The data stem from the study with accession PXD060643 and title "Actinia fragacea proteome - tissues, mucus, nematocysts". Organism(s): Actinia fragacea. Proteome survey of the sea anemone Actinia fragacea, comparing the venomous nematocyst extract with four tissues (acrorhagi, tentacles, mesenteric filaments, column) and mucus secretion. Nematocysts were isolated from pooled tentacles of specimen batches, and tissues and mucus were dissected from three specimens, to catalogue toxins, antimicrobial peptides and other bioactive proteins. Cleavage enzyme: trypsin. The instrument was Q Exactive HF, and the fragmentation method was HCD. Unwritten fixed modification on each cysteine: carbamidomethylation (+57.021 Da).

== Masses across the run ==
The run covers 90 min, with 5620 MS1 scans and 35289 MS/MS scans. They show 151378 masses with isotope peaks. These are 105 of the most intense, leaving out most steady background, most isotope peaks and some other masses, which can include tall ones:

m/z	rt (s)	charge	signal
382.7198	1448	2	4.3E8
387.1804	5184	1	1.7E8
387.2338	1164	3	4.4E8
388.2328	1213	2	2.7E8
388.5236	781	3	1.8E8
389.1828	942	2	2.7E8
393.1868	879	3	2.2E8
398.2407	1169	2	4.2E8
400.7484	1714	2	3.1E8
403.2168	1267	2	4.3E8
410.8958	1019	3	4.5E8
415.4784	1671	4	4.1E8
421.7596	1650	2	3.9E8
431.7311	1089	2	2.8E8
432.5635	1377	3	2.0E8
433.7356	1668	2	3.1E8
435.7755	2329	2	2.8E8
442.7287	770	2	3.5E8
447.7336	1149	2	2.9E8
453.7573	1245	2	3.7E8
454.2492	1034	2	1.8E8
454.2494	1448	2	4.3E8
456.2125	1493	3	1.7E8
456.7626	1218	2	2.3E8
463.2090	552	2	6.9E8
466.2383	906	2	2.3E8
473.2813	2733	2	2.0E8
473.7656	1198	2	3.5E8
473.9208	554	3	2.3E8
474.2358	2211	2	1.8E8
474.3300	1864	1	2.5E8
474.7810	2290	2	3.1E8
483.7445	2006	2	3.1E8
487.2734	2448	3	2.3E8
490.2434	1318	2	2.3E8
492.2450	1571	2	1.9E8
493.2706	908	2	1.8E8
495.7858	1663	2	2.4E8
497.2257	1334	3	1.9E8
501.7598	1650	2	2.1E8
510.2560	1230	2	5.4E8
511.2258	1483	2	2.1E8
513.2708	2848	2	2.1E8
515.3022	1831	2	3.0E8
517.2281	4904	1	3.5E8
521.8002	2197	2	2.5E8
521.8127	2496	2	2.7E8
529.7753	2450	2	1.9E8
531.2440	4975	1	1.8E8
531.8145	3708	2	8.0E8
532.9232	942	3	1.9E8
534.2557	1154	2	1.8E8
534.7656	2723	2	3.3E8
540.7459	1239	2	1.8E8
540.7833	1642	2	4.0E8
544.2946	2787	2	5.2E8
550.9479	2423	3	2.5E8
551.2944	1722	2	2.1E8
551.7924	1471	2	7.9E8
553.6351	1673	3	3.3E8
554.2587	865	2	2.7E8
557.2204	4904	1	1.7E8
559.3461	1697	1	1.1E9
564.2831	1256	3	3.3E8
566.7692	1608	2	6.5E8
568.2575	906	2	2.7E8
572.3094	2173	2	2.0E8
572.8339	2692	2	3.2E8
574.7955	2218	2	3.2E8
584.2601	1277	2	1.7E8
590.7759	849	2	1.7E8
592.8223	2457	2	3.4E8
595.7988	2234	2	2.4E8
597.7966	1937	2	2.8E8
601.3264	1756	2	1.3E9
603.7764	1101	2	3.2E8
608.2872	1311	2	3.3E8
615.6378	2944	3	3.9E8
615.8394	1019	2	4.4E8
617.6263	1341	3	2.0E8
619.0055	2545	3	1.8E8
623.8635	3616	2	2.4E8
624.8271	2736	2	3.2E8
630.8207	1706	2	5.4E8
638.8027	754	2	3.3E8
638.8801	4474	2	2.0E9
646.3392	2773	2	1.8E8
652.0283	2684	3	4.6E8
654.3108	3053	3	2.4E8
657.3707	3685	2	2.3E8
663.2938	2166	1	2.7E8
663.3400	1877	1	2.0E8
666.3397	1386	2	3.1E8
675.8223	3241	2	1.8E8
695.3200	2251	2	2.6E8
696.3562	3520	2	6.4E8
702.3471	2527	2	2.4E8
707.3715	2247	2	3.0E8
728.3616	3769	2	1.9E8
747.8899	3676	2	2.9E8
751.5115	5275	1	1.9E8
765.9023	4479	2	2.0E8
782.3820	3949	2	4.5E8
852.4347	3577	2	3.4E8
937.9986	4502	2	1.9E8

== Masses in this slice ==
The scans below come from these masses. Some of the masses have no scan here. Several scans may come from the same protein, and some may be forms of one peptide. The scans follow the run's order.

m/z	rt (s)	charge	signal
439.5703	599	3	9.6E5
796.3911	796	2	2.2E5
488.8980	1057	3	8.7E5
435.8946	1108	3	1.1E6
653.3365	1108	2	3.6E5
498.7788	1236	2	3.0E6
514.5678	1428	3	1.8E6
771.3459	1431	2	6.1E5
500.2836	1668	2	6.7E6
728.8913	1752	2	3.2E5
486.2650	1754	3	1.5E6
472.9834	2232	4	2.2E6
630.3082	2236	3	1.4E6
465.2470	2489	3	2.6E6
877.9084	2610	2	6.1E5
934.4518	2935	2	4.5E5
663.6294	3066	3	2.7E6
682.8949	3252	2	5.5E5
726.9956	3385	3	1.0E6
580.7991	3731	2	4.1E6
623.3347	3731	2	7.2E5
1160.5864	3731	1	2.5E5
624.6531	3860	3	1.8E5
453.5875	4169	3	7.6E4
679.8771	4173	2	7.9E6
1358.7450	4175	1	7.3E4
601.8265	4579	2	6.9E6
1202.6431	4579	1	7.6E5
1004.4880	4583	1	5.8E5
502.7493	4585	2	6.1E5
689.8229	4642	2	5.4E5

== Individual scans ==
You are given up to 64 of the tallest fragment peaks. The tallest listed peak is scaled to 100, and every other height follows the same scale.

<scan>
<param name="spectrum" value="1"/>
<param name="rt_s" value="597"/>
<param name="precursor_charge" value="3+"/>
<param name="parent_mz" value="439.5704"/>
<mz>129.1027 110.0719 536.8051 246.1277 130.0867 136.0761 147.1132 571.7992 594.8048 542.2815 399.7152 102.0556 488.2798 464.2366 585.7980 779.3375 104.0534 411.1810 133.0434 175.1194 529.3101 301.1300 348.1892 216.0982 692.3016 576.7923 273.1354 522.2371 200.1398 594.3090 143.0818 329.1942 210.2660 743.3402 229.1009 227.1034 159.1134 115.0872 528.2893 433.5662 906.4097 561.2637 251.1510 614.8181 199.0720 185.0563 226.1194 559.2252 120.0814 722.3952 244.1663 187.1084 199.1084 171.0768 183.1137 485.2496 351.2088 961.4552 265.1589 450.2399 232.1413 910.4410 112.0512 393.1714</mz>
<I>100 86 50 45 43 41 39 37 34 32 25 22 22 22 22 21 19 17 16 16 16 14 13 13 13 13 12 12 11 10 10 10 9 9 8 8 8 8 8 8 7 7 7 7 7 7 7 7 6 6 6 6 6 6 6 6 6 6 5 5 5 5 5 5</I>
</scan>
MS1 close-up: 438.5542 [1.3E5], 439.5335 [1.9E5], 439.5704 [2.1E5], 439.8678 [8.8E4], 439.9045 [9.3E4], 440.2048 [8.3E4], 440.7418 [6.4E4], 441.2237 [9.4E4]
Peak annotations:
mz,ion
175.1194,y1 +R
232.1413,y2 +G
329.1942,y3 +P
722.3952,y7
488.2798,y9²⁺ +PR
536.8051,y10²⁺ +P
528.2893,y10-NH3²⁺
485.2496,b9-H2O²⁺
216.0982,a2
102.0556,immonium E
Best candidate: NEPPRPAPQPGR at M+1
Confidence: fair
Other contenders: AADRLRDEVGSK, speculative
Another sequence also explains some of the peaks.

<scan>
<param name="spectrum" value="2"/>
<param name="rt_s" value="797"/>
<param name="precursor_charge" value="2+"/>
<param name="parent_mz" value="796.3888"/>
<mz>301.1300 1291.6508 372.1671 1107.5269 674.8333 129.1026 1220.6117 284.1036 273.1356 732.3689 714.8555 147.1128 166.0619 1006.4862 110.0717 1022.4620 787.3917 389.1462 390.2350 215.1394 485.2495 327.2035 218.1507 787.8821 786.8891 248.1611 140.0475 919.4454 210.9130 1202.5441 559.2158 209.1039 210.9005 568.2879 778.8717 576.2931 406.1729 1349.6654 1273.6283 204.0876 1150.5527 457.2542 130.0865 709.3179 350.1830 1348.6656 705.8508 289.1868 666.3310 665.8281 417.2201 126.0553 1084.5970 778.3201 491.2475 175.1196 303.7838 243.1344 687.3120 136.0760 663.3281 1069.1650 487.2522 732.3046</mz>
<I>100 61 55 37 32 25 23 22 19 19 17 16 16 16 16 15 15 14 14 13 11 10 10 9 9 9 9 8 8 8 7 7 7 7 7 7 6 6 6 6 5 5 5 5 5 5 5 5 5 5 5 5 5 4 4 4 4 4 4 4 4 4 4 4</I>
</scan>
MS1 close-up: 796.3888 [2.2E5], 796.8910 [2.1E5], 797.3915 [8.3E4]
Peak annotations:
mz,ion
147.1128,y1 +K
218.1507,y2 +A
289.1868,y3 +A
390.2350,y4 +T
576.2931,y6 +AD
919.4454,y9 +SQQ
1006.4862,y10 +S
1107.5269,y11 +T
1220.6117,y12 +L
1291.6508,y13 +A
714.8555,y14²⁺ +H
301.1300,b2 +YH
372.1671,b3 +A
485.2495,b4 +L
1202.5441,b11
129.1026,y1-H2O
130.0865,y1-NH3
487.2522,y5-H2O
1273.6283,y13-H2O
705.8508,y14-H2O²⁺
568.2879,b5-H2O
273.1356,a2
457.2542,a4
787.3917,precursor-H2O²⁺
787.8821,precursor-NH3²⁺
209.1039,HA internal
215.1394,LT internal
110.0717,immonium H
136.0760,immonium Y
Best candidate: YHALTSSQQADTAAK
Confidence: firm
Other contenders: none found

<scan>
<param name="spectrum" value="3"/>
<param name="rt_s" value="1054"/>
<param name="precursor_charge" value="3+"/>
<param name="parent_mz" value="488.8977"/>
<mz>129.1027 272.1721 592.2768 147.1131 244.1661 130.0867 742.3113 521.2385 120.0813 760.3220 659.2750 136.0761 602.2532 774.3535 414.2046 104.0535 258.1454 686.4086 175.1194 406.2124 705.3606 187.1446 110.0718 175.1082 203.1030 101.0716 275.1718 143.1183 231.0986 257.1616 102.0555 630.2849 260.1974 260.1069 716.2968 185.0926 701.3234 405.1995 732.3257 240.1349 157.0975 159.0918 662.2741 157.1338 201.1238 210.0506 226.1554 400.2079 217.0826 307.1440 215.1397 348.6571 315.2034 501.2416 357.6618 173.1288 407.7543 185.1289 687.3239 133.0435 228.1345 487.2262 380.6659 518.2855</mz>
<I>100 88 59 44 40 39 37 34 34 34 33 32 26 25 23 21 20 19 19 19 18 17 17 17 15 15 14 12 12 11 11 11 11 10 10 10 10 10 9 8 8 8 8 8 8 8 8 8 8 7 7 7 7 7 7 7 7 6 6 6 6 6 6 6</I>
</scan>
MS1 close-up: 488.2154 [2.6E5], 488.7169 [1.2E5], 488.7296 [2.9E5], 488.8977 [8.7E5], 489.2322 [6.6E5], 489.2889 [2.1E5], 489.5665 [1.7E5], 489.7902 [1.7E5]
Peak annotations: -
Best candidate: none found

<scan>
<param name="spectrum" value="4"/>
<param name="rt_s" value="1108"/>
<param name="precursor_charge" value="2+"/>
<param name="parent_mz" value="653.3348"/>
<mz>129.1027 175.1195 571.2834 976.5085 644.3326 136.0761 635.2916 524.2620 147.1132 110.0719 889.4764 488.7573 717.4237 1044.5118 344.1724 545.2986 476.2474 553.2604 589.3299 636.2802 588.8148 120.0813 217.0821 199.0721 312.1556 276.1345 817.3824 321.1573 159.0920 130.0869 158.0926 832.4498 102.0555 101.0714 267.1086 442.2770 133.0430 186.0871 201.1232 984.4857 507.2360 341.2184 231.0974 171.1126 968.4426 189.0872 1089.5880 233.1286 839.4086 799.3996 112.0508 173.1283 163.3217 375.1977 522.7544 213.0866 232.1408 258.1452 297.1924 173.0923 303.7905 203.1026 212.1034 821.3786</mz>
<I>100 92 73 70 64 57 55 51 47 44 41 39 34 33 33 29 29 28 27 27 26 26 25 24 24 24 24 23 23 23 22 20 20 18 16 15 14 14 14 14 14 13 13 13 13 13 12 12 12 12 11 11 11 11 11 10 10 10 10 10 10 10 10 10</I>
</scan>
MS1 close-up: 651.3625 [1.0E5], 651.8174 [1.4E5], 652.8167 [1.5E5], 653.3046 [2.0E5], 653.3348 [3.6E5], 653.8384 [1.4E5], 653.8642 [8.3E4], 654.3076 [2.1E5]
Peak annotations:
mz,ion
175.1195,y1 +R
375.1977,y3 +AE
476.2474,y4 +T
589.3299,y5 +L
717.4237,y6 +K
832.4498,y7 +D
889.4764,y8 +G
976.5085,y9 +S
488.7573,y9²⁺
1089.5880,y10 +L
545.2986,y10²⁺
588.8148,y11²⁺ +S
217.0821,b2 +ES
158.0926,y1-NH3
199.0721,b2-H2O
312.1556,b3-H2O
102.0555,a1
189.0872,a2
644.3326,precursor-H2O²⁺
258.1452,LSG internal
Best candidate: ESLSGDKLTAER
Confidence: firm
Other contenders: none found

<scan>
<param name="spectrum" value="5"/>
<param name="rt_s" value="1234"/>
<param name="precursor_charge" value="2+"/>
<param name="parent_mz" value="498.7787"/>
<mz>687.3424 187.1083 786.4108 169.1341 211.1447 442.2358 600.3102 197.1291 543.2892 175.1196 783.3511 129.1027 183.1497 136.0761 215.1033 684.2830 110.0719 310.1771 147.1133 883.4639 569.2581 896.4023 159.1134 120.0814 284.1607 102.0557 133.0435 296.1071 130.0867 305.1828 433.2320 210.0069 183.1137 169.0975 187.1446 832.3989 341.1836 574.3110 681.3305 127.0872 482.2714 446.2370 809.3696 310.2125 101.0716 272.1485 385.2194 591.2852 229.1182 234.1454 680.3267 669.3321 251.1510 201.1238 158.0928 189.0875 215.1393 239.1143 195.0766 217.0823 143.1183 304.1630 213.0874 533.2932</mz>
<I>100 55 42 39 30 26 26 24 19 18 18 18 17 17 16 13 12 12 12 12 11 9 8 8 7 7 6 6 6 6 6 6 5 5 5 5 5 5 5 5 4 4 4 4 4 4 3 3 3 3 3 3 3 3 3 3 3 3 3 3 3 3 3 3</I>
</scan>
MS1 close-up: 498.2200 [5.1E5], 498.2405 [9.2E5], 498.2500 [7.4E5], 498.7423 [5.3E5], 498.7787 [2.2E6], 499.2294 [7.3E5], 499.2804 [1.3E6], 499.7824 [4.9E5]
Peak annotations:
mz,ion
175.1196,y1 +R
446.2370,y4 +PSS
543.2892,y5 +P
272.1485,y5²⁺
600.3102,y6 +G
687.3424,y7 +S
786.4108,y8 +V
883.4639,y9 +P
442.2358,y9²⁺
211.1447,b2 +LP
310.2125,b3 +V
158.0928,y1-NH3
669.3321,y7-H2O
433.2320,y9-H2O²⁺
183.1497,a2
159.1134,VS-CO internal
169.0975,VS-H2O internal
169.1341,PV-CO internal
187.1083,VS internal
197.1291,PV internal
284.1607,PVS internal
341.1836,PVSG internal
Best candidate: LPVSGPPSSR
Confidence: firm
Other contenders: none found

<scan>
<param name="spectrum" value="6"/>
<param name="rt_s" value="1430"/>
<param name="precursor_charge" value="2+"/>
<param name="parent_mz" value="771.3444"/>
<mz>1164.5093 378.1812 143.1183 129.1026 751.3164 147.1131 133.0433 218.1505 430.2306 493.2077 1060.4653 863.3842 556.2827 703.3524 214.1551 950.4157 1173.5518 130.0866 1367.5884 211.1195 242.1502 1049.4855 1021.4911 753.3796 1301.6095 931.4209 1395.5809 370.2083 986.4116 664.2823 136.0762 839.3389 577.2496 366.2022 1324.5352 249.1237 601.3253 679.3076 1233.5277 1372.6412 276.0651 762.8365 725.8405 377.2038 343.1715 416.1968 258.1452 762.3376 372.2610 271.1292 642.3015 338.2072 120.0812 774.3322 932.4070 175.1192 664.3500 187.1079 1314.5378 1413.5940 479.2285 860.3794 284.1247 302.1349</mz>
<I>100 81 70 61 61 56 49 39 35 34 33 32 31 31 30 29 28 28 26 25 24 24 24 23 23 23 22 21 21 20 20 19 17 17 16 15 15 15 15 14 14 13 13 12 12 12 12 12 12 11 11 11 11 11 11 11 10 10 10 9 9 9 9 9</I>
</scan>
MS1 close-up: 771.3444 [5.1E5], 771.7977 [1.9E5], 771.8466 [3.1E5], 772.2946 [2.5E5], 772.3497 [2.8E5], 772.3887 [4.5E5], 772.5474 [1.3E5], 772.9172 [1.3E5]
Peak annotations:
mz,ion
147.1131,y1 +K
218.1505,y2 +A
378.1812,y3 +C
493.2077,y4 +D
679.3076,y6 +SV
839.3389,y7 +C
986.4116,y8 +F
1314.5378,y11 +DNV
343.1715,b3 +ARD
556.2827,b5 +NV
703.3524,b6 +F
863.3842,b7 +C
950.4157,b8 +S
1049.4855,b9 +V
1164.5093,b10 +D
1324.5352,b11 +C
1395.5809,b12 +A
129.1026,y1-H2O
130.0866,y1-NH3
211.1195,b2-NH3
932.4070,b8-H2O
1021.4911,a9
1367.5884,a12
762.3376,precursor-H2O²⁺
762.8365,precursor-NH3²⁺
187.1079,SV internal
276.0651,DC internal
284.1247,SVD-H2O internal
302.1349,SVD internal
120.0812,immonium F
133.0433,immonium C(cam)
Best candidate: ARDNVFCSVDCAK
Confidence: firm
Other contenders: none found

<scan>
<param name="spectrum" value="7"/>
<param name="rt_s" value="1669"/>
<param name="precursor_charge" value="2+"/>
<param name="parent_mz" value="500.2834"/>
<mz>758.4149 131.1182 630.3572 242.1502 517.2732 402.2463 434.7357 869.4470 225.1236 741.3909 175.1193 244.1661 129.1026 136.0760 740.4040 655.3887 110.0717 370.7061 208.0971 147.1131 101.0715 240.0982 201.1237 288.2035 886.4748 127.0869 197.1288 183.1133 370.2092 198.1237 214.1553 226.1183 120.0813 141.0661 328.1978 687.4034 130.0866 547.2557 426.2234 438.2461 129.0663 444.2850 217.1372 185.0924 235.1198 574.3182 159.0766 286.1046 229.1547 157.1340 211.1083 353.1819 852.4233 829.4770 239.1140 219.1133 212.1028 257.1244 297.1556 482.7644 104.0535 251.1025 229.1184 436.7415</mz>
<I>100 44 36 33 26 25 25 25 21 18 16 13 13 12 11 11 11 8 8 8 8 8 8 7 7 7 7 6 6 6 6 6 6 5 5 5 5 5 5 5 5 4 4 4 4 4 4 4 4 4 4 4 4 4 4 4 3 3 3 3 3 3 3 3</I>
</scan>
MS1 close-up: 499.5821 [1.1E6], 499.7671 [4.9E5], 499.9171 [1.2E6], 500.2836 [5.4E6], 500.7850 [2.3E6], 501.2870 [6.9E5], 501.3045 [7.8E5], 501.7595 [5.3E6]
Peak annotations:
mz,ion
175.1193,y1 +R
288.2035,y2 +L
402.2463,y3 +N
517.2732,y4 +D
630.3572,y5 +L
758.4149,y6 +Q
886.4748,y7 +Q
242.1502,b2 +LQ
370.2092,b3 +Q
740.4040,y6-H2O
741.3909,y6-NH3
370.7061,y6-H2O²⁺
869.4470,y7-NH3
434.7357,y7-H2O²⁺
225.1236,b2-NH3
353.1819,b3-NH3
214.1553,a2
201.1237,LD-CO internal
229.1184,LD internal
257.1244,QQ internal
101.0715,immonium Q
Best candidate: LQQLDNLR
Confidence: firm
Other contenders: none found

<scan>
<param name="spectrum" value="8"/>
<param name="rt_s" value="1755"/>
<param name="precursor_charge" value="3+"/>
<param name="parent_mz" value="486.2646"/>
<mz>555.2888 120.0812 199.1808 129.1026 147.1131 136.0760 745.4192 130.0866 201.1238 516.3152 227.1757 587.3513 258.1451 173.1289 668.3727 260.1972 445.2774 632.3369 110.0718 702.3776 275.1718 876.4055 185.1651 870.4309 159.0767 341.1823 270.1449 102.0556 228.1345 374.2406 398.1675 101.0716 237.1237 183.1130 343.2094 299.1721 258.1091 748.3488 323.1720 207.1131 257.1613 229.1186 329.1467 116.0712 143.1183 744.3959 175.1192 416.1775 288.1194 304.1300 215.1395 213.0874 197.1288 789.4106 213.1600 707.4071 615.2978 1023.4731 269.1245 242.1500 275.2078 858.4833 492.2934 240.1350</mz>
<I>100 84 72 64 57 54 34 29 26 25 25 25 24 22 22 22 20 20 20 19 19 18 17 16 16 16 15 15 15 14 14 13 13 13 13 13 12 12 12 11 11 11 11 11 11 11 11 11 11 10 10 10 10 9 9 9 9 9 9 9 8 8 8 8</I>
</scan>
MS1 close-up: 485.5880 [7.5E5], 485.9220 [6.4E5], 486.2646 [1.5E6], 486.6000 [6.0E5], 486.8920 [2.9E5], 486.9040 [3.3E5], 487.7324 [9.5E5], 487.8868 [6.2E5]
Peak annotations:
mz,ion
147.1131,y1 +K
275.1718,y2 +Q
374.2406,y3 +V
445.2774,y4 +A
516.3152,y5 +A
587.3513,y6 +A
702.3776,y7 +D
789.4106,y8 +S
343.2094,b3 +SRV
555.2888,b5 +PD
668.3727,b6 +L
870.4309,b8 +SD
129.1026,y1-H2O
130.0866,y1-NH3
257.1613,y2-H2O
258.1451,y2-NH3
242.1500,AAV internal
258.1091,DAA internal
299.1721,AVQ internal
329.1467,DAAA internal
101.0716,immonium Q
Best candidate: SRVPDLSDAAAVQK
Confidence: firm
Other contenders: none found

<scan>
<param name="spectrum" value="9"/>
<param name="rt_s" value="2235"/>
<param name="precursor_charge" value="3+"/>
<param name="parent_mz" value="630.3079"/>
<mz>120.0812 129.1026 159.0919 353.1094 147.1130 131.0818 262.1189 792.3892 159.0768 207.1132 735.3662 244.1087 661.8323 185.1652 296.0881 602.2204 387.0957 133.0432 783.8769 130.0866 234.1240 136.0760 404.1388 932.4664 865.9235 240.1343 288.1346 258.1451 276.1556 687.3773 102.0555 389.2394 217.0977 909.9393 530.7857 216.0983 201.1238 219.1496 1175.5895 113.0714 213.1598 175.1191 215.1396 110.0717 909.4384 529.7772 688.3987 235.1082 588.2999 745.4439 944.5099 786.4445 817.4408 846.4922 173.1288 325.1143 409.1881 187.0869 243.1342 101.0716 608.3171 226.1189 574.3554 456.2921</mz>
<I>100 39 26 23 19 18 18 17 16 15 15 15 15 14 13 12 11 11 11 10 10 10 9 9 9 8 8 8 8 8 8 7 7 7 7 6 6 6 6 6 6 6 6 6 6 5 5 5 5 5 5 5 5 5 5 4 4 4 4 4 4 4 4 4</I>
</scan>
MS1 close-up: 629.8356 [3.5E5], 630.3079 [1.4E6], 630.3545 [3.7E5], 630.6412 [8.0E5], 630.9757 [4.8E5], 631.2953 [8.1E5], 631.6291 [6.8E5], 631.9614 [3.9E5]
Peak annotations:
mz,ion
147.1130,y1 +K
276.1556,y2 +E
389.2394,y3 +L
574.3554,y5 +GK
688.3987,y6 +N
817.4408,y7 +E
932.4664,y8 +D
530.7857,y9²⁺ +K
1175.5895,y10 +D
588.2999,y10²⁺
661.8323,y11²⁺ +F
735.3662,y12²⁺ +F
792.3892,y13²⁺ +N
865.9235,y14²⁺ +F
909.4384,y15²⁺ +S
159.0768,b2 +AS
129.1026,y1-H2O
130.0866,y1-NH3
258.1451,y2-H2O
783.8769,y13-NH3²⁺
288.1346,b3-H2O
131.0818,a2
207.1132,SF-CO internal
215.1396,LE-CO internal
217.0977,SF-H2O internal
234.1240,FN-CO internal
235.1082,SF internal
243.1342,LE internal
262.1189,FN internal
409.1881,FNF internal
102.0555,immonium E
120.0812,immonium F
909.9393,y15²⁺+i
Best candidate: ASFNFFDKDENGKLEK
Confidence: firm
Other contenders: none found

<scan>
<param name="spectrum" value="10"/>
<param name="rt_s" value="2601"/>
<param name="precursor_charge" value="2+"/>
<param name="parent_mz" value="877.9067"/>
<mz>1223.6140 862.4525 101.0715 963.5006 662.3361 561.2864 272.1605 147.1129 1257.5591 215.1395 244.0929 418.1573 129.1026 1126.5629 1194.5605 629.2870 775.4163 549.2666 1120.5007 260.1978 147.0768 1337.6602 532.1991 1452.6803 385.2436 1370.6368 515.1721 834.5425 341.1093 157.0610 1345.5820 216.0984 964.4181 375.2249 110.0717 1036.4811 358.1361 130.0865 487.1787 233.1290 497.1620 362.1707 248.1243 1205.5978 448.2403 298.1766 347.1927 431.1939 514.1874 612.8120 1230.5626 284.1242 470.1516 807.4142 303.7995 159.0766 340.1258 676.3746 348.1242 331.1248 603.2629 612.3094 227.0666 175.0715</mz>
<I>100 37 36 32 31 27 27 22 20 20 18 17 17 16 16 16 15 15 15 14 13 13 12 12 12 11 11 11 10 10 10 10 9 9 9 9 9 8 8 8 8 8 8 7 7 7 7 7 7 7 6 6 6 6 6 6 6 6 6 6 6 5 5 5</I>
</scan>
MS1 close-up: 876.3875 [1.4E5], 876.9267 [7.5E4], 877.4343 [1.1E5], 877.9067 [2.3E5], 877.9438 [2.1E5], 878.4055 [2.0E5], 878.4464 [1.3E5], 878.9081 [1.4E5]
Peak annotations:
mz,ion
147.1129,y1 +K
260.1978,y2 +I
375.2249,y3 +D
561.2864,y5 +GE
662.3361,y6 +T
775.4163,y7 +L
862.4525,y8 +S
963.5006,y9 +T
1126.5629,y10 +Y
1223.6140,y11 +P
612.3094,y11²⁺
1337.6602,y12 +N
1452.6803,y13 +D
175.0715,b2 +SS
418.1573,b4 +QD
532.1991,b5 +N
129.1026,y1-H2O
130.0865,y1-NH3
1205.5978,y11-H2O
157.0610,b2-H2O
514.1874,b5-H2O
515.1721,b5-NH3
147.0768,a2
159.0766,TG internal
215.1395,LT internal
216.0984,SQ internal
244.0929,QD internal
272.1605,LTG internal
331.1248,SQD internal
358.1361,QDN internal
362.1707,PYT internal
101.0715,immonium Q
612.8120,y11²⁺+i
Best candidate: SSQDNPYTSLTGEDIK
Confidence: firm
Other contenders: none found

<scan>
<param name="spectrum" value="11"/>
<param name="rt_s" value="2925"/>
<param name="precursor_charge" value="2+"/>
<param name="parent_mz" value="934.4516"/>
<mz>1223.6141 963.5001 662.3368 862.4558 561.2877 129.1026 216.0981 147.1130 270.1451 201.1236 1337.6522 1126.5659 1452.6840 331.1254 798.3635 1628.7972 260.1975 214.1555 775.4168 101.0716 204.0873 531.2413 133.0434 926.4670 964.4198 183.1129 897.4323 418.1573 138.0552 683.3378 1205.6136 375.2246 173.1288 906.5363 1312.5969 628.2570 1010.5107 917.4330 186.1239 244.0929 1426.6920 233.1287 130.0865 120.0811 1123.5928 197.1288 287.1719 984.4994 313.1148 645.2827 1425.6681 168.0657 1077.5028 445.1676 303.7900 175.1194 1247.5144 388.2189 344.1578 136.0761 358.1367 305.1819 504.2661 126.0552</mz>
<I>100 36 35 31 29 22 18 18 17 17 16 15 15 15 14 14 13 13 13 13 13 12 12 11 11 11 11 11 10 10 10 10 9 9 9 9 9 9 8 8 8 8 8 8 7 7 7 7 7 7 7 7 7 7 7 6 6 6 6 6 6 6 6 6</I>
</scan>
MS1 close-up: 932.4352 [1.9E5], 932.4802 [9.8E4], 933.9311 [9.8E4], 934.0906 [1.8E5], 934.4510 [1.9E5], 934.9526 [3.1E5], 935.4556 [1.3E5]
Compared with scan 10, this peptide measures about 113.09 Da heavier. Shared peaks include scan 10's y6, y7, y8, y9, y10, y11, y12 and y13. Moved by the same mass: that scan's b4 to 531.2413 (b5 here), b5 to 645.2827 (b6 here).
Peak annotations:
mz,ion
147.1130,y1 +K
260.1975,y2 +I
375.2246,y3 +D
504.2661,y4 +E
561.2877,y5 +G
662.3368,y6 +T
775.4168,y7 +L
862.4558,y8 +S
963.5001,y9 +T
1126.5659,y10 +Y
1223.6141,y11 +P
1337.6522,y12 +N
1452.6840,y13 +D
201.1236,b2 +LS
531.2413,b5 +SQD
645.2827,b6 +N
129.1026,y1-H2O
130.0865,y1-NH3
1205.6136,y11-H2O
183.1129,b2-H2O
270.1451,b3-H2O
628.2570,b6-NH3
173.1288,a2
216.0981,SQ internal
244.0929,QD internal
313.1148,SQD-H2O internal
331.1254,SQD internal
358.1367,QDN internal
418.1573,SSQD internal
445.1676,SQDN internal
101.0716,immonium Q
136.0761,immonium Y
Best candidate: LSSQDNPYTSLTGEDIK
Confidence: firm
Other contenders: none found

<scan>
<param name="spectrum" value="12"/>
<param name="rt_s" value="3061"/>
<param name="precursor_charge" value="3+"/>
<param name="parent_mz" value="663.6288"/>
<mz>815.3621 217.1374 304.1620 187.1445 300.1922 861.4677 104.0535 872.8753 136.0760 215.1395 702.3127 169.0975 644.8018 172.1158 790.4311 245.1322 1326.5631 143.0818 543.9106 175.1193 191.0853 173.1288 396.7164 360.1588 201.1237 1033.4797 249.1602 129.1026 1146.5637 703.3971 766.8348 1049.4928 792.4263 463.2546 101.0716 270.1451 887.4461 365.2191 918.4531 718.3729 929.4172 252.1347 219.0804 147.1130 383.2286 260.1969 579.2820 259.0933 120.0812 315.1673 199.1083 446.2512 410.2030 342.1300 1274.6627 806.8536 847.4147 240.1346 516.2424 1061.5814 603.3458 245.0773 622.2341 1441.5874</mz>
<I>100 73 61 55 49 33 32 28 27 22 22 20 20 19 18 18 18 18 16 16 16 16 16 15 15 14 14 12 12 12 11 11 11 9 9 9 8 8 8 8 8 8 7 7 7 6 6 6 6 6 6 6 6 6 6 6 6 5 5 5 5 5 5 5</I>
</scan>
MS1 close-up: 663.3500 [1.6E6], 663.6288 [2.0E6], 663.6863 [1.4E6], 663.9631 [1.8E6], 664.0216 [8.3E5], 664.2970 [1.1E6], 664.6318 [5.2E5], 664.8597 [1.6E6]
Peak annotations: -
Best candidate: unassigned

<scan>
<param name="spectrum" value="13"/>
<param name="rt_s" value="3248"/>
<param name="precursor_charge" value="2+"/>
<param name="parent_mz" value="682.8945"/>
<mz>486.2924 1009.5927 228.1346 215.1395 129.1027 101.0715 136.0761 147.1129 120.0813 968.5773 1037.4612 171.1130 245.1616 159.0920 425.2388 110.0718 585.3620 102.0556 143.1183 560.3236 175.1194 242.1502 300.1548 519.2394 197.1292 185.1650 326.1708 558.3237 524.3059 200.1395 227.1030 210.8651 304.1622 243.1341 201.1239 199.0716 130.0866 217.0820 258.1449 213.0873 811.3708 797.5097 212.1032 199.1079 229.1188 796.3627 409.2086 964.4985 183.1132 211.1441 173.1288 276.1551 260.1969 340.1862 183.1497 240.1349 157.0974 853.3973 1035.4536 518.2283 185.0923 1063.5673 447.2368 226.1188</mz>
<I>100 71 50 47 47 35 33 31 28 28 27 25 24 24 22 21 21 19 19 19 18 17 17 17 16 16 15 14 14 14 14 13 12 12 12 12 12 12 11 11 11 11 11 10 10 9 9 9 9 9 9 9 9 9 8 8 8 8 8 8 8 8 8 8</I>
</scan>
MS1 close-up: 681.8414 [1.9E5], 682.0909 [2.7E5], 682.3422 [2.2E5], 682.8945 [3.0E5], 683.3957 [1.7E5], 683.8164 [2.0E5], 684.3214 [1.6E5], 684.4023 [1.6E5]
Peak annotations: -
Best candidate: no reliable match

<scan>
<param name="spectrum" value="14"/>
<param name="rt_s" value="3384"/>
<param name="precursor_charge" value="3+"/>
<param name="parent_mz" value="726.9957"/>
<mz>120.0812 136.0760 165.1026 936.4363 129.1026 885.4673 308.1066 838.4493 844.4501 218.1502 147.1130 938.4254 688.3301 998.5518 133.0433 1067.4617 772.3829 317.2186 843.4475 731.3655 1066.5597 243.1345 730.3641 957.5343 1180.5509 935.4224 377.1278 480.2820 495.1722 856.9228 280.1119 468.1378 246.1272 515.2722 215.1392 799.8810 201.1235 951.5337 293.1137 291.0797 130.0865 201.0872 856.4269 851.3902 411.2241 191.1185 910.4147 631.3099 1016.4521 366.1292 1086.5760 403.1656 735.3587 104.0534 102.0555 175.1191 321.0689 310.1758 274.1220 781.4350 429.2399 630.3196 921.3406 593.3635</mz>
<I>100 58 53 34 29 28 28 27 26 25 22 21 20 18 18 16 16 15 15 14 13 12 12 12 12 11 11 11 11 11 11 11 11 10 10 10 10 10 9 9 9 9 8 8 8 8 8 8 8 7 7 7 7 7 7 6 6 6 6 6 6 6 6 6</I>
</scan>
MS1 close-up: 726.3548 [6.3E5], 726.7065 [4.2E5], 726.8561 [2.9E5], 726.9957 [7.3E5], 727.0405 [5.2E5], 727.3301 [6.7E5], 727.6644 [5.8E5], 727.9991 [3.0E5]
Peak annotations:
mz,ion
147.1130,y1 +K
218.1502,y2 +A
317.2186,y3 +V
480.2820,y4 +Y
593.3635,y5 +L
781.4350,y7 +GM
838.4493,y8 +G
951.5337,y9 +L
1066.5597,y10 +D
735.3587,y13²⁺ +CDK
799.8810,y14²⁺ +E
856.4269,y15²⁺ +L
936.4363,y16²⁺ +C
1016.4521,y17²⁺ +C
308.1066,b2 +FC
468.1378,b3 +C
129.1026,y1-H2O
130.0865,y1-NH3
201.1235,y2-NH3
280.1119,a2
215.1392,LE-CO internal
243.1345,LE internal
246.1272,CL-CO internal
274.1220,CL internal
321.0689,CC internal
403.1656,CLE internal
102.0555,immonium E
104.0534,immonium M
120.0812,immonium F
133.0433,immonium C(cam)
136.0760,immonium Y
856.9228,y15²⁺+i
Best candidate: FCCLECDKDLGGMLYVAK
Confidence: firm
Other contenders: none found

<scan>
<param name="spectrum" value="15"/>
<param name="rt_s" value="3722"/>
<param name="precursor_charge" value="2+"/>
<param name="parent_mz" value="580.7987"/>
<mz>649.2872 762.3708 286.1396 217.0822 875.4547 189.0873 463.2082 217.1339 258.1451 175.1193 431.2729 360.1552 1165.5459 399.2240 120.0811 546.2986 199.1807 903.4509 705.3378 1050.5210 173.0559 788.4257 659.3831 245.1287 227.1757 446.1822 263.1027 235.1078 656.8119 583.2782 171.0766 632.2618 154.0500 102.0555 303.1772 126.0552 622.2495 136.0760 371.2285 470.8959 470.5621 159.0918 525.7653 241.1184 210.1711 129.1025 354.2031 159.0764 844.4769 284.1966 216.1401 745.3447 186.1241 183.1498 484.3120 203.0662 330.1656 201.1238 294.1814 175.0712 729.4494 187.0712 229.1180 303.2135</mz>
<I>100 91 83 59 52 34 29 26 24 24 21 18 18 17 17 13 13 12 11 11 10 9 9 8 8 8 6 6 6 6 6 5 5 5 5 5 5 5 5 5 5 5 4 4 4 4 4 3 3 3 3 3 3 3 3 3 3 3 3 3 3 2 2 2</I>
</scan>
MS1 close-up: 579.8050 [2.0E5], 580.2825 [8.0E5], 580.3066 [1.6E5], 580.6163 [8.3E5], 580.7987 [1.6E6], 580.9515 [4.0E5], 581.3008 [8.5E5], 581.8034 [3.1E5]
Peak annotations:
mz,ion
175.1193,y1 +R
303.1772,y2 +Q
463.2082,y3 +C
649.2872,y4 +W
762.3708,y5 +L
875.4547,y6 +L
173.0559,b2 +DG
286.1396,b3 +L
399.2240,b4 +L
446.1822,y3-NH3
632.2618,y4-NH3
745.3447,y5-NH3
258.1451,a3
371.2285,a4
199.1807,LL-CO internal
227.1757,LL internal
284.1966,GLL internal
159.0918,immonium W
Best candidate: DGLLLWCQR
Confidence: firm
Other contenders: none found

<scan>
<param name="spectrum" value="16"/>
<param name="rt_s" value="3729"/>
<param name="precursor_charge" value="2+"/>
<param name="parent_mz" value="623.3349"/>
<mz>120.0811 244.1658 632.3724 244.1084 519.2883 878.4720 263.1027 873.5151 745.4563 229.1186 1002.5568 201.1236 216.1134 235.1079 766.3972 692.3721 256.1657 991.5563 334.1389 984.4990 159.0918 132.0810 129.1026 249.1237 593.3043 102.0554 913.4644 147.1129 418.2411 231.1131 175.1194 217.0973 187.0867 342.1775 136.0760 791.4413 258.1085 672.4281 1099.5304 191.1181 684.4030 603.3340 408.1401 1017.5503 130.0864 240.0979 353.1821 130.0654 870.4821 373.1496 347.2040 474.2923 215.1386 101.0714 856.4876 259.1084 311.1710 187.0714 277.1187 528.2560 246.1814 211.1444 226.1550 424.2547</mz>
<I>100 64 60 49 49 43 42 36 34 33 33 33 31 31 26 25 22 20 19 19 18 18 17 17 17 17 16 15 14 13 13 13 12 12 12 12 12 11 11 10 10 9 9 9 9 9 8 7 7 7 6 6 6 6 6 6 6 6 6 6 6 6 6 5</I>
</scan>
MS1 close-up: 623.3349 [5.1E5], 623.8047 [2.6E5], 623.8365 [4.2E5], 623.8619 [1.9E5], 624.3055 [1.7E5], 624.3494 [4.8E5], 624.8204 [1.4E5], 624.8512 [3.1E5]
Peak annotations:
mz,ion
175.1194,y1 +R
347.2040,y3 +TA
418.2411,y4 +A
519.2883,y5 +T
632.3724,y6 +L
745.4563,y7 +L
873.5151,y8 +Q
1002.5568,y9 +E
244.1084,b2 +GW
373.1496,b3 +E
856.4876,y8-NH3
216.1134,a2
101.0714,immonium Q
102.0554,immonium E
159.0918,immonium W
Best candidate: GWEQLLTATAR
Confidence: firm
Other contenders: none found

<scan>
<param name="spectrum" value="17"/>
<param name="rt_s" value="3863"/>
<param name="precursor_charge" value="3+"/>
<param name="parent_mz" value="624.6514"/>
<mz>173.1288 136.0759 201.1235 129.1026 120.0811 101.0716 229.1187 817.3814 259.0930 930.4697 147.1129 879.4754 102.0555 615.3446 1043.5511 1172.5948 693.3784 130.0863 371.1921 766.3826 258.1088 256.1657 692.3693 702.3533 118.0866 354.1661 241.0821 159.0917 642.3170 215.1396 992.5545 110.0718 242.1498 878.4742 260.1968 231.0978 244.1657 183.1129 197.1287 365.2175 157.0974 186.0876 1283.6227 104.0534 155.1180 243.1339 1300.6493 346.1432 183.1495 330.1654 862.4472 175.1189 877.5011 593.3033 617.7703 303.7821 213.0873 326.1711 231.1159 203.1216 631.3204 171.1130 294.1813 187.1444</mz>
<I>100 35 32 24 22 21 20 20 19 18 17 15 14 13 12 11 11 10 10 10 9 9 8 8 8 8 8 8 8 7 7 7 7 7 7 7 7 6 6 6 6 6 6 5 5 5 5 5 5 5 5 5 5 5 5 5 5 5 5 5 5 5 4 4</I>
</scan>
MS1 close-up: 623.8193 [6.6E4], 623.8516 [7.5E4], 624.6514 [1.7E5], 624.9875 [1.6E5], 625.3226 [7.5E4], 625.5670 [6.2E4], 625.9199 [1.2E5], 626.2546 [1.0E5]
Peak annotations:
mz,ion
147.1129,y1 +K
294.1813,y2 +F
365.2175,y3 +A
183.1129,y3²⁺
631.3204,y5 +HE
702.3533,y6 +A
817.3814,y7 +D
930.4697,y8 +L
1043.5511,y9 +L
1172.5948,y10 +E
1300.6493,y11 +Q
201.1235,b2 +TV
330.1654,b3 +E
129.1026,y1-H2O
130.0863,y1-NH3
1283.6227,y11-NH3
642.3170,y11-NH3²⁺
173.1288,a2
215.1396,EI-CO internal
229.1187,VE internal
231.0978,EE-CO internal
241.0821,EE-H2O internal
242.1498,IQ internal
243.1339,EI internal
258.1088,QE internal
259.0930,EE internal
371.1921,EIQ internal
101.0716,immonium Q
102.0555,immonium E
110.0718,immonium H
120.0811,immonium F
Best candidate: TVEEIQELLDAHEAFK
Confidence: firm
Other contenders: none found

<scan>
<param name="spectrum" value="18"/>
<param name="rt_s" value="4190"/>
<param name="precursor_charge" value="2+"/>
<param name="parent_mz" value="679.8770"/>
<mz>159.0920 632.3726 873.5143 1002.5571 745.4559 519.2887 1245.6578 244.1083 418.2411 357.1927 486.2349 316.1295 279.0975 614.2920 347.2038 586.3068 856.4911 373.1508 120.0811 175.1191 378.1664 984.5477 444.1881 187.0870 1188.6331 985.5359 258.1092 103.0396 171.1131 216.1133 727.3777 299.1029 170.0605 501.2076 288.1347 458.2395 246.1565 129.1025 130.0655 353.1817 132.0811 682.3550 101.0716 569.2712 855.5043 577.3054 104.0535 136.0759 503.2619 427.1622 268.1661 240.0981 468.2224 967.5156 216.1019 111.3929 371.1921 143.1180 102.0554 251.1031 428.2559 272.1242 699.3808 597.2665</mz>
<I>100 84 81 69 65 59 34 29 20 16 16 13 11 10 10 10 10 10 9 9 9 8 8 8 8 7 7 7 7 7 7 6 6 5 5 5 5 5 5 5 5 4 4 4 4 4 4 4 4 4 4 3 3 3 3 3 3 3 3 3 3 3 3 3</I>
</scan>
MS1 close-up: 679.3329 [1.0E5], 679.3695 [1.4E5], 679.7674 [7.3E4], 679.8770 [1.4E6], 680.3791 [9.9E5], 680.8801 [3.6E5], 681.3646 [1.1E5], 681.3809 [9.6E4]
Relative to scan 16, this peptide measures about 113.08 Da heavier. Shared peaks include scan 16's y1, y3, y4, y5, y6, y7, y8 and y9. Shifted by that mass: scan 16's b2 to 357.1927 (b3 here), b3 to 486.2349 (b4 here).
Peak annotations:
mz,ion
175.1191,y1 +R
246.1565,y2 +A
347.2038,y3 +T
418.2411,y4 +A
519.2887,y5 +T
632.3726,y6 +L
745.4559,y7 +L
873.5143,y8 +Q
1002.5571,y9 +E
1188.6331,y10 +W
1245.6578,y11 +G
171.1131,b2 +IG
357.1927,b3 +W
486.2349,b4 +E
614.2920,b5 +Q
727.3777,b6 +L
855.5043,y8-H2O
856.4911,y8-NH3
428.2559,y8-H2O²⁺
984.5477,y9-H2O
985.5359,y9-NH3
586.3068,y10-NH3²⁺
468.2224,b4-H2O
597.2665,b5-NH3
143.1180,a2
458.2395,a4
699.3808,a6
216.1133,GW-CO internal
240.0981,EQ-H2O internal
244.1083,GW internal
258.1092,EQ internal
288.1347,WE-CO internal
316.1295,WE internal
353.1817,EQL-H2O internal
371.1921,EQL internal
373.1508,GWE internal
444.1881,WEQ internal
501.2076,GWEQ internal
101.0716,immonium Q
102.0554,immonium E
159.0920,immonium W
Best candidate: IGWEQLLTATAR
Confidence: firm
Other contenders: none found

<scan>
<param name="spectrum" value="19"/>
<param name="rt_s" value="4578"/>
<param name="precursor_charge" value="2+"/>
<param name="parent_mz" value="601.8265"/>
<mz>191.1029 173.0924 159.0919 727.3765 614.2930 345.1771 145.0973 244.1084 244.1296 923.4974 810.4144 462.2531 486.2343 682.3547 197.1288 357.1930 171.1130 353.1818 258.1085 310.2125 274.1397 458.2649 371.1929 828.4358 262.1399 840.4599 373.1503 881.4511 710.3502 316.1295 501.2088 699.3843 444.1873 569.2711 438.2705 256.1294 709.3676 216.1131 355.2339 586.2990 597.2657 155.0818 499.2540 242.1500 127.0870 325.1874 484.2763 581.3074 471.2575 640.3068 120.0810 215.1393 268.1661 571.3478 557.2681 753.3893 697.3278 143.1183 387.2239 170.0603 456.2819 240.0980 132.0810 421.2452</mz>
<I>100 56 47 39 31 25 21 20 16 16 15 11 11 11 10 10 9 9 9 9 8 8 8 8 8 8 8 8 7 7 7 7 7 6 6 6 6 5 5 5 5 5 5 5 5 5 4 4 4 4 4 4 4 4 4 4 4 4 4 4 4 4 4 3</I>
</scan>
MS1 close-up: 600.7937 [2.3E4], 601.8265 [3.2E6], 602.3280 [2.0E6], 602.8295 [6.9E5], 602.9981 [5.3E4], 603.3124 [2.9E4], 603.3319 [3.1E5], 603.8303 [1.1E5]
Compared with scan 18, this peptide measures about 156.10 Da lighter. Shared peaks include scan 18's b2, b3, b4, b5 and b6. Shifted by that mass: scan 18's y3 to 191.1029 (y2 here), y4 to 262.1399 (y3 here).
Peak annotations:
mz,ion
191.1029,y2 +TA
262.1399,y3 +A
171.1130,b2 +IG
357.1930,b3 +W
486.2343,b4 +E
614.2930,b5 +Q
727.3765,b6 +L
840.4599,b7 +L
173.0924,y2-H2O
244.1296,y3-H2O
345.1771,y4-H2O
458.2649,y5-H2O
571.3478,y6-H2O
597.2657,b5-NH3
709.3676,b6-H2O
710.3502,b6-NH3
923.4974,b8-H2O
143.1183,a2
586.2990,a5
699.3843,a6
197.1288,LT-H2O internal
215.1393,LT internal
216.1131,GW-CO internal
240.0980,EQ-H2O internal
242.1500,QL internal
244.1084,GW internal
256.1294,TAT-H2O internal
258.1085,EQ internal
274.1397,TAT internal
316.1295,WE internal
353.1818,EQL-H2O internal
355.2339,QLL internal
371.1929,EQL internal
373.1503,GWE internal
387.2239,LTAT internal
444.1873,WEQ internal
456.2819,QLLT internal
484.2763,EQLL internal
501.2088,GWEQ internal
557.2681,WEQL internal
159.0919,immonium W
Best candidate: IGWEQLLTATA
Confidence: firm
Other contenders: none found

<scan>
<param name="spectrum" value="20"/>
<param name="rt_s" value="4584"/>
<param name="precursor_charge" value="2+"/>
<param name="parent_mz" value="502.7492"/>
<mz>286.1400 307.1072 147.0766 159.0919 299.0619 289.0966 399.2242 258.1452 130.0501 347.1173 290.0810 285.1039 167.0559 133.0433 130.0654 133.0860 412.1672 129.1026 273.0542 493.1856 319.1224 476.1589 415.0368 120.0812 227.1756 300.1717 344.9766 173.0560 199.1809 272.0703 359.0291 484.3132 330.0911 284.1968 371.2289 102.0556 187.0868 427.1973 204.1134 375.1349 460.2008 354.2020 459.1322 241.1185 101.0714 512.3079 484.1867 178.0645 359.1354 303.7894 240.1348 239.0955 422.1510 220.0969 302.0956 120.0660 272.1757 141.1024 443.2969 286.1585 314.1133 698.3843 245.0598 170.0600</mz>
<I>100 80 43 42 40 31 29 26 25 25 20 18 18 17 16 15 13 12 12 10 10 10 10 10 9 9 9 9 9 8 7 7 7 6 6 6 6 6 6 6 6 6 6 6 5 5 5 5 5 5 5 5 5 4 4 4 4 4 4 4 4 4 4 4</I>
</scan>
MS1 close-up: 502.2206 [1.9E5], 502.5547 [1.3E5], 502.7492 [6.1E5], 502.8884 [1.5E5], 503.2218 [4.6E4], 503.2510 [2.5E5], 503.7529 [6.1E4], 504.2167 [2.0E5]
Compared with scan 15, the neutral mass is about 156.10 Da lighter. The peaks in common include scan 15's b2, b3 and b4. Shifted by that mass: scan 15's y2 to 147.0766 (y1 here), y3 to 307.1072 (y2 here), y4 to 493.1856 (y3 here).
Peak annotations:
mz,ion
147.0766,y1 +Q
307.1072,y2 +C
493.1856,y3 +W
173.0560,b2 +DG
286.1400,b3 +L
399.2242,b4 +L
512.3079,b5 +L
698.3843,b6 +W
130.0501,y1-NH3
289.0966,y2-H2O
290.0810,y2-NH3
476.1589,y3-NH3
258.1452,a3
371.2289,a4
484.3132,a5
199.1809,LL-CO internal
227.1756,LL internal
272.1757,LW-CO internal
284.1968,GLL internal
300.1717,LW internal
319.1224,WC-CO internal
347.1173,WC internal
460.2008,LWC internal
101.0714,immonium Q
133.0433,immonium C(cam)
159.0919,immonium W
Best candidate: DGLLLWCQ
Confidence: firm
Other contenders: none found

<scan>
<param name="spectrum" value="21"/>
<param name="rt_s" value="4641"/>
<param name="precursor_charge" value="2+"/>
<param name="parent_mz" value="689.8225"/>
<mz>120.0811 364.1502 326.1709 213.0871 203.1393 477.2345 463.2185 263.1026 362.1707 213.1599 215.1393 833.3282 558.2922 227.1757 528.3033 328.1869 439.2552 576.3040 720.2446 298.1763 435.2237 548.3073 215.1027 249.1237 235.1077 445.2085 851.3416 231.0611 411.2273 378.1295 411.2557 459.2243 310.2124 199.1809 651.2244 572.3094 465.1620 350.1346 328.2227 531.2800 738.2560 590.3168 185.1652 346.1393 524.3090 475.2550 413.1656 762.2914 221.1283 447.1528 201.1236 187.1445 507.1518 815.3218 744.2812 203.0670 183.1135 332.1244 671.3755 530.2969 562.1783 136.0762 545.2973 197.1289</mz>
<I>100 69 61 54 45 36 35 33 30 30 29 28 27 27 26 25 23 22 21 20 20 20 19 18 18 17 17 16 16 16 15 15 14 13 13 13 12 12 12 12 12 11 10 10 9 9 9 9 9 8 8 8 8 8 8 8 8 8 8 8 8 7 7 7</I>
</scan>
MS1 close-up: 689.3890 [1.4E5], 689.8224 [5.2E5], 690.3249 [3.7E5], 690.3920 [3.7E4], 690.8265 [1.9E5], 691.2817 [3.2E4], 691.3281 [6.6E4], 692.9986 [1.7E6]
Peak annotations:
mz,ion
203.1393,y2 +LA
528.3033,y5 +PDI
231.0611,b2 +DD
378.1295,b3 +F
465.1620,b4 +S
651.2244,b6 +DA
738.2560,b7 +S
851.3416,b8 +L
447.1528,b4-H2O
562.1783,b5-H2O
720.2446,b7-H2O
833.3282,b8-H2O
203.0670,a2
350.1346,a3
298.1763,SLP internal
326.1709,LPD internal
439.2552,LPDI internal
120.0811,immonium F
Best candidate: DDFSDASLPDILA
Confidence: firm
Other contenders: none found

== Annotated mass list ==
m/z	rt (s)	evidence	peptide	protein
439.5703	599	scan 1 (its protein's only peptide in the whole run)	NEPPRPAPQPGR at M+1 (uncertain)	EH domain-binding protein 1-like isoform X1 (A0A6P8HTM4), if the peptide is right (rests on one peptide)
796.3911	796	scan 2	YHALTSSQQADTAAK	Alpha-actinin-1-like (A0A6P8HXB0)
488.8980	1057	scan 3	not assigned	-
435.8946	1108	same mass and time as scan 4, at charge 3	ESLSGDKLTAER	Alpha-actinin-1-like (A0A6P8HXB0)
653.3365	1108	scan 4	ESLSGDKLTAER	Alpha-actinin-1-like (A0A6P8HXB0)
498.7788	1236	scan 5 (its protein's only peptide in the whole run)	LPVSGPPSSR	EH domain-binding protein 1-like isoform X1 (A0A6P8HTM4) (rests on one peptide)
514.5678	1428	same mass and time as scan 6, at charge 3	ARDNVFCSVDCAK	Testin-like isoform X1 (A0A6P8IH80)
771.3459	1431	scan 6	ARDNVFCSVDCAK	Testin-like isoform X1 (A0A6P8IH80)
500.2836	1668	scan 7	LQQLDNLR	Alpha-actinin-1-like (A0A6P8HXB0)
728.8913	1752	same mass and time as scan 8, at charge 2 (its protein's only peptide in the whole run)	SRVPDLSDAAAVQK	Mitochondrial import receptor subunit TOM20 homolog (A0A6P8HEL8) (rests on one peptide)
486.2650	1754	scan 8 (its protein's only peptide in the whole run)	SRVPDLSDAAAVQK	Mitochondrial import receptor subunit TOM20 homolog (A0A6P8HEL8) (rests on one peptide)
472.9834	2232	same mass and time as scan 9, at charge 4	ASFNFFDKDENGKLEK	Alpha-actinin-1-like (A0A6P8HXB0)
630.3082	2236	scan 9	ASFNFFDKDENGKLEK	Alpha-actinin-1-like (A0A6P8HXB0)
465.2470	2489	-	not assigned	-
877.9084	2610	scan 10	SSQDNPYTSLTGEDIK	Alpha-actinin-1-like (A0A6P8HXB0)
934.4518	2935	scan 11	LSSQDNPYTSLTGEDIK	Alpha-actinin-1-like (A0A6P8HXB0)
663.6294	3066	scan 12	not assigned	-
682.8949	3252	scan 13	not assigned	-
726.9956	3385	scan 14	FCCLECDKDLGGMLYVAK	Testin-like isoform X1 (A0A6P8IH80)
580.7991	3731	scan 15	DGLLLWCQR	Alpha-actinin-1-like (A0A6P8HXB0)
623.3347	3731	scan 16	GWEQLLTATAR	Alpha-actinin-1-like (A0A6P8HXB0)
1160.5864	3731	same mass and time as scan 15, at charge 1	DGLLLWCQR	Alpha-actinin-1-like (A0A6P8HXB0)
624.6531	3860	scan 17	TVEEIQELLDAHEAFK	Alpha-actinin-1-like (A0A6P8HXB0)
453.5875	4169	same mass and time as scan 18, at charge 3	IGWEQLLTATAR	Alpha-actinin-1-like (A0A6P8HXB0)
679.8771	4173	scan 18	IGWEQLLTATAR	Alpha-actinin-1-like (A0A6P8HXB0)
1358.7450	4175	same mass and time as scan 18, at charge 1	IGWEQLLTATAR	Alpha-actinin-1-like (A0A6P8HXB0)
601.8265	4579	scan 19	IGWEQLLTATA	Alpha-actinin-1-like (A0A6P8HXB0)
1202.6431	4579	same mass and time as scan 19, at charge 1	IGWEQLLTATA	Alpha-actinin-1-like (A0A6P8HXB0)
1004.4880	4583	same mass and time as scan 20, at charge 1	DGLLLWCQ	Alpha-actinin-1-like (A0A6P8HXB0)
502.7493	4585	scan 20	DGLLLWCQ	Alpha-actinin-1-like (A0A6P8HXB0)
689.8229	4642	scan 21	DDFSDASLPDILA	Alpha-actinin-1-like (A0A6P8HXB0)

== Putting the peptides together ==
- Scans 2, 4, 7, 9, 10, 11, 15, 16, 17, 18, 19, 20 and 21: 13 peptides of Alpha-actinin-1-like (LOC116297027, A0A6P8HXB0, Actinia tenebrosa). These scans cover residues 66-77, 143-151, 241-255, 415-427, 499-506, 535-550, 573-589, 703-714 and 741-756 of its 880 residues.
- Scans 6 and 14: 2 peptides of Testin-like isoform X1 (LOC116301239, A0A6P8IH80, Actinia tenebrosa). These scans cover residues 295-312 and 375-387 of its 393 residues.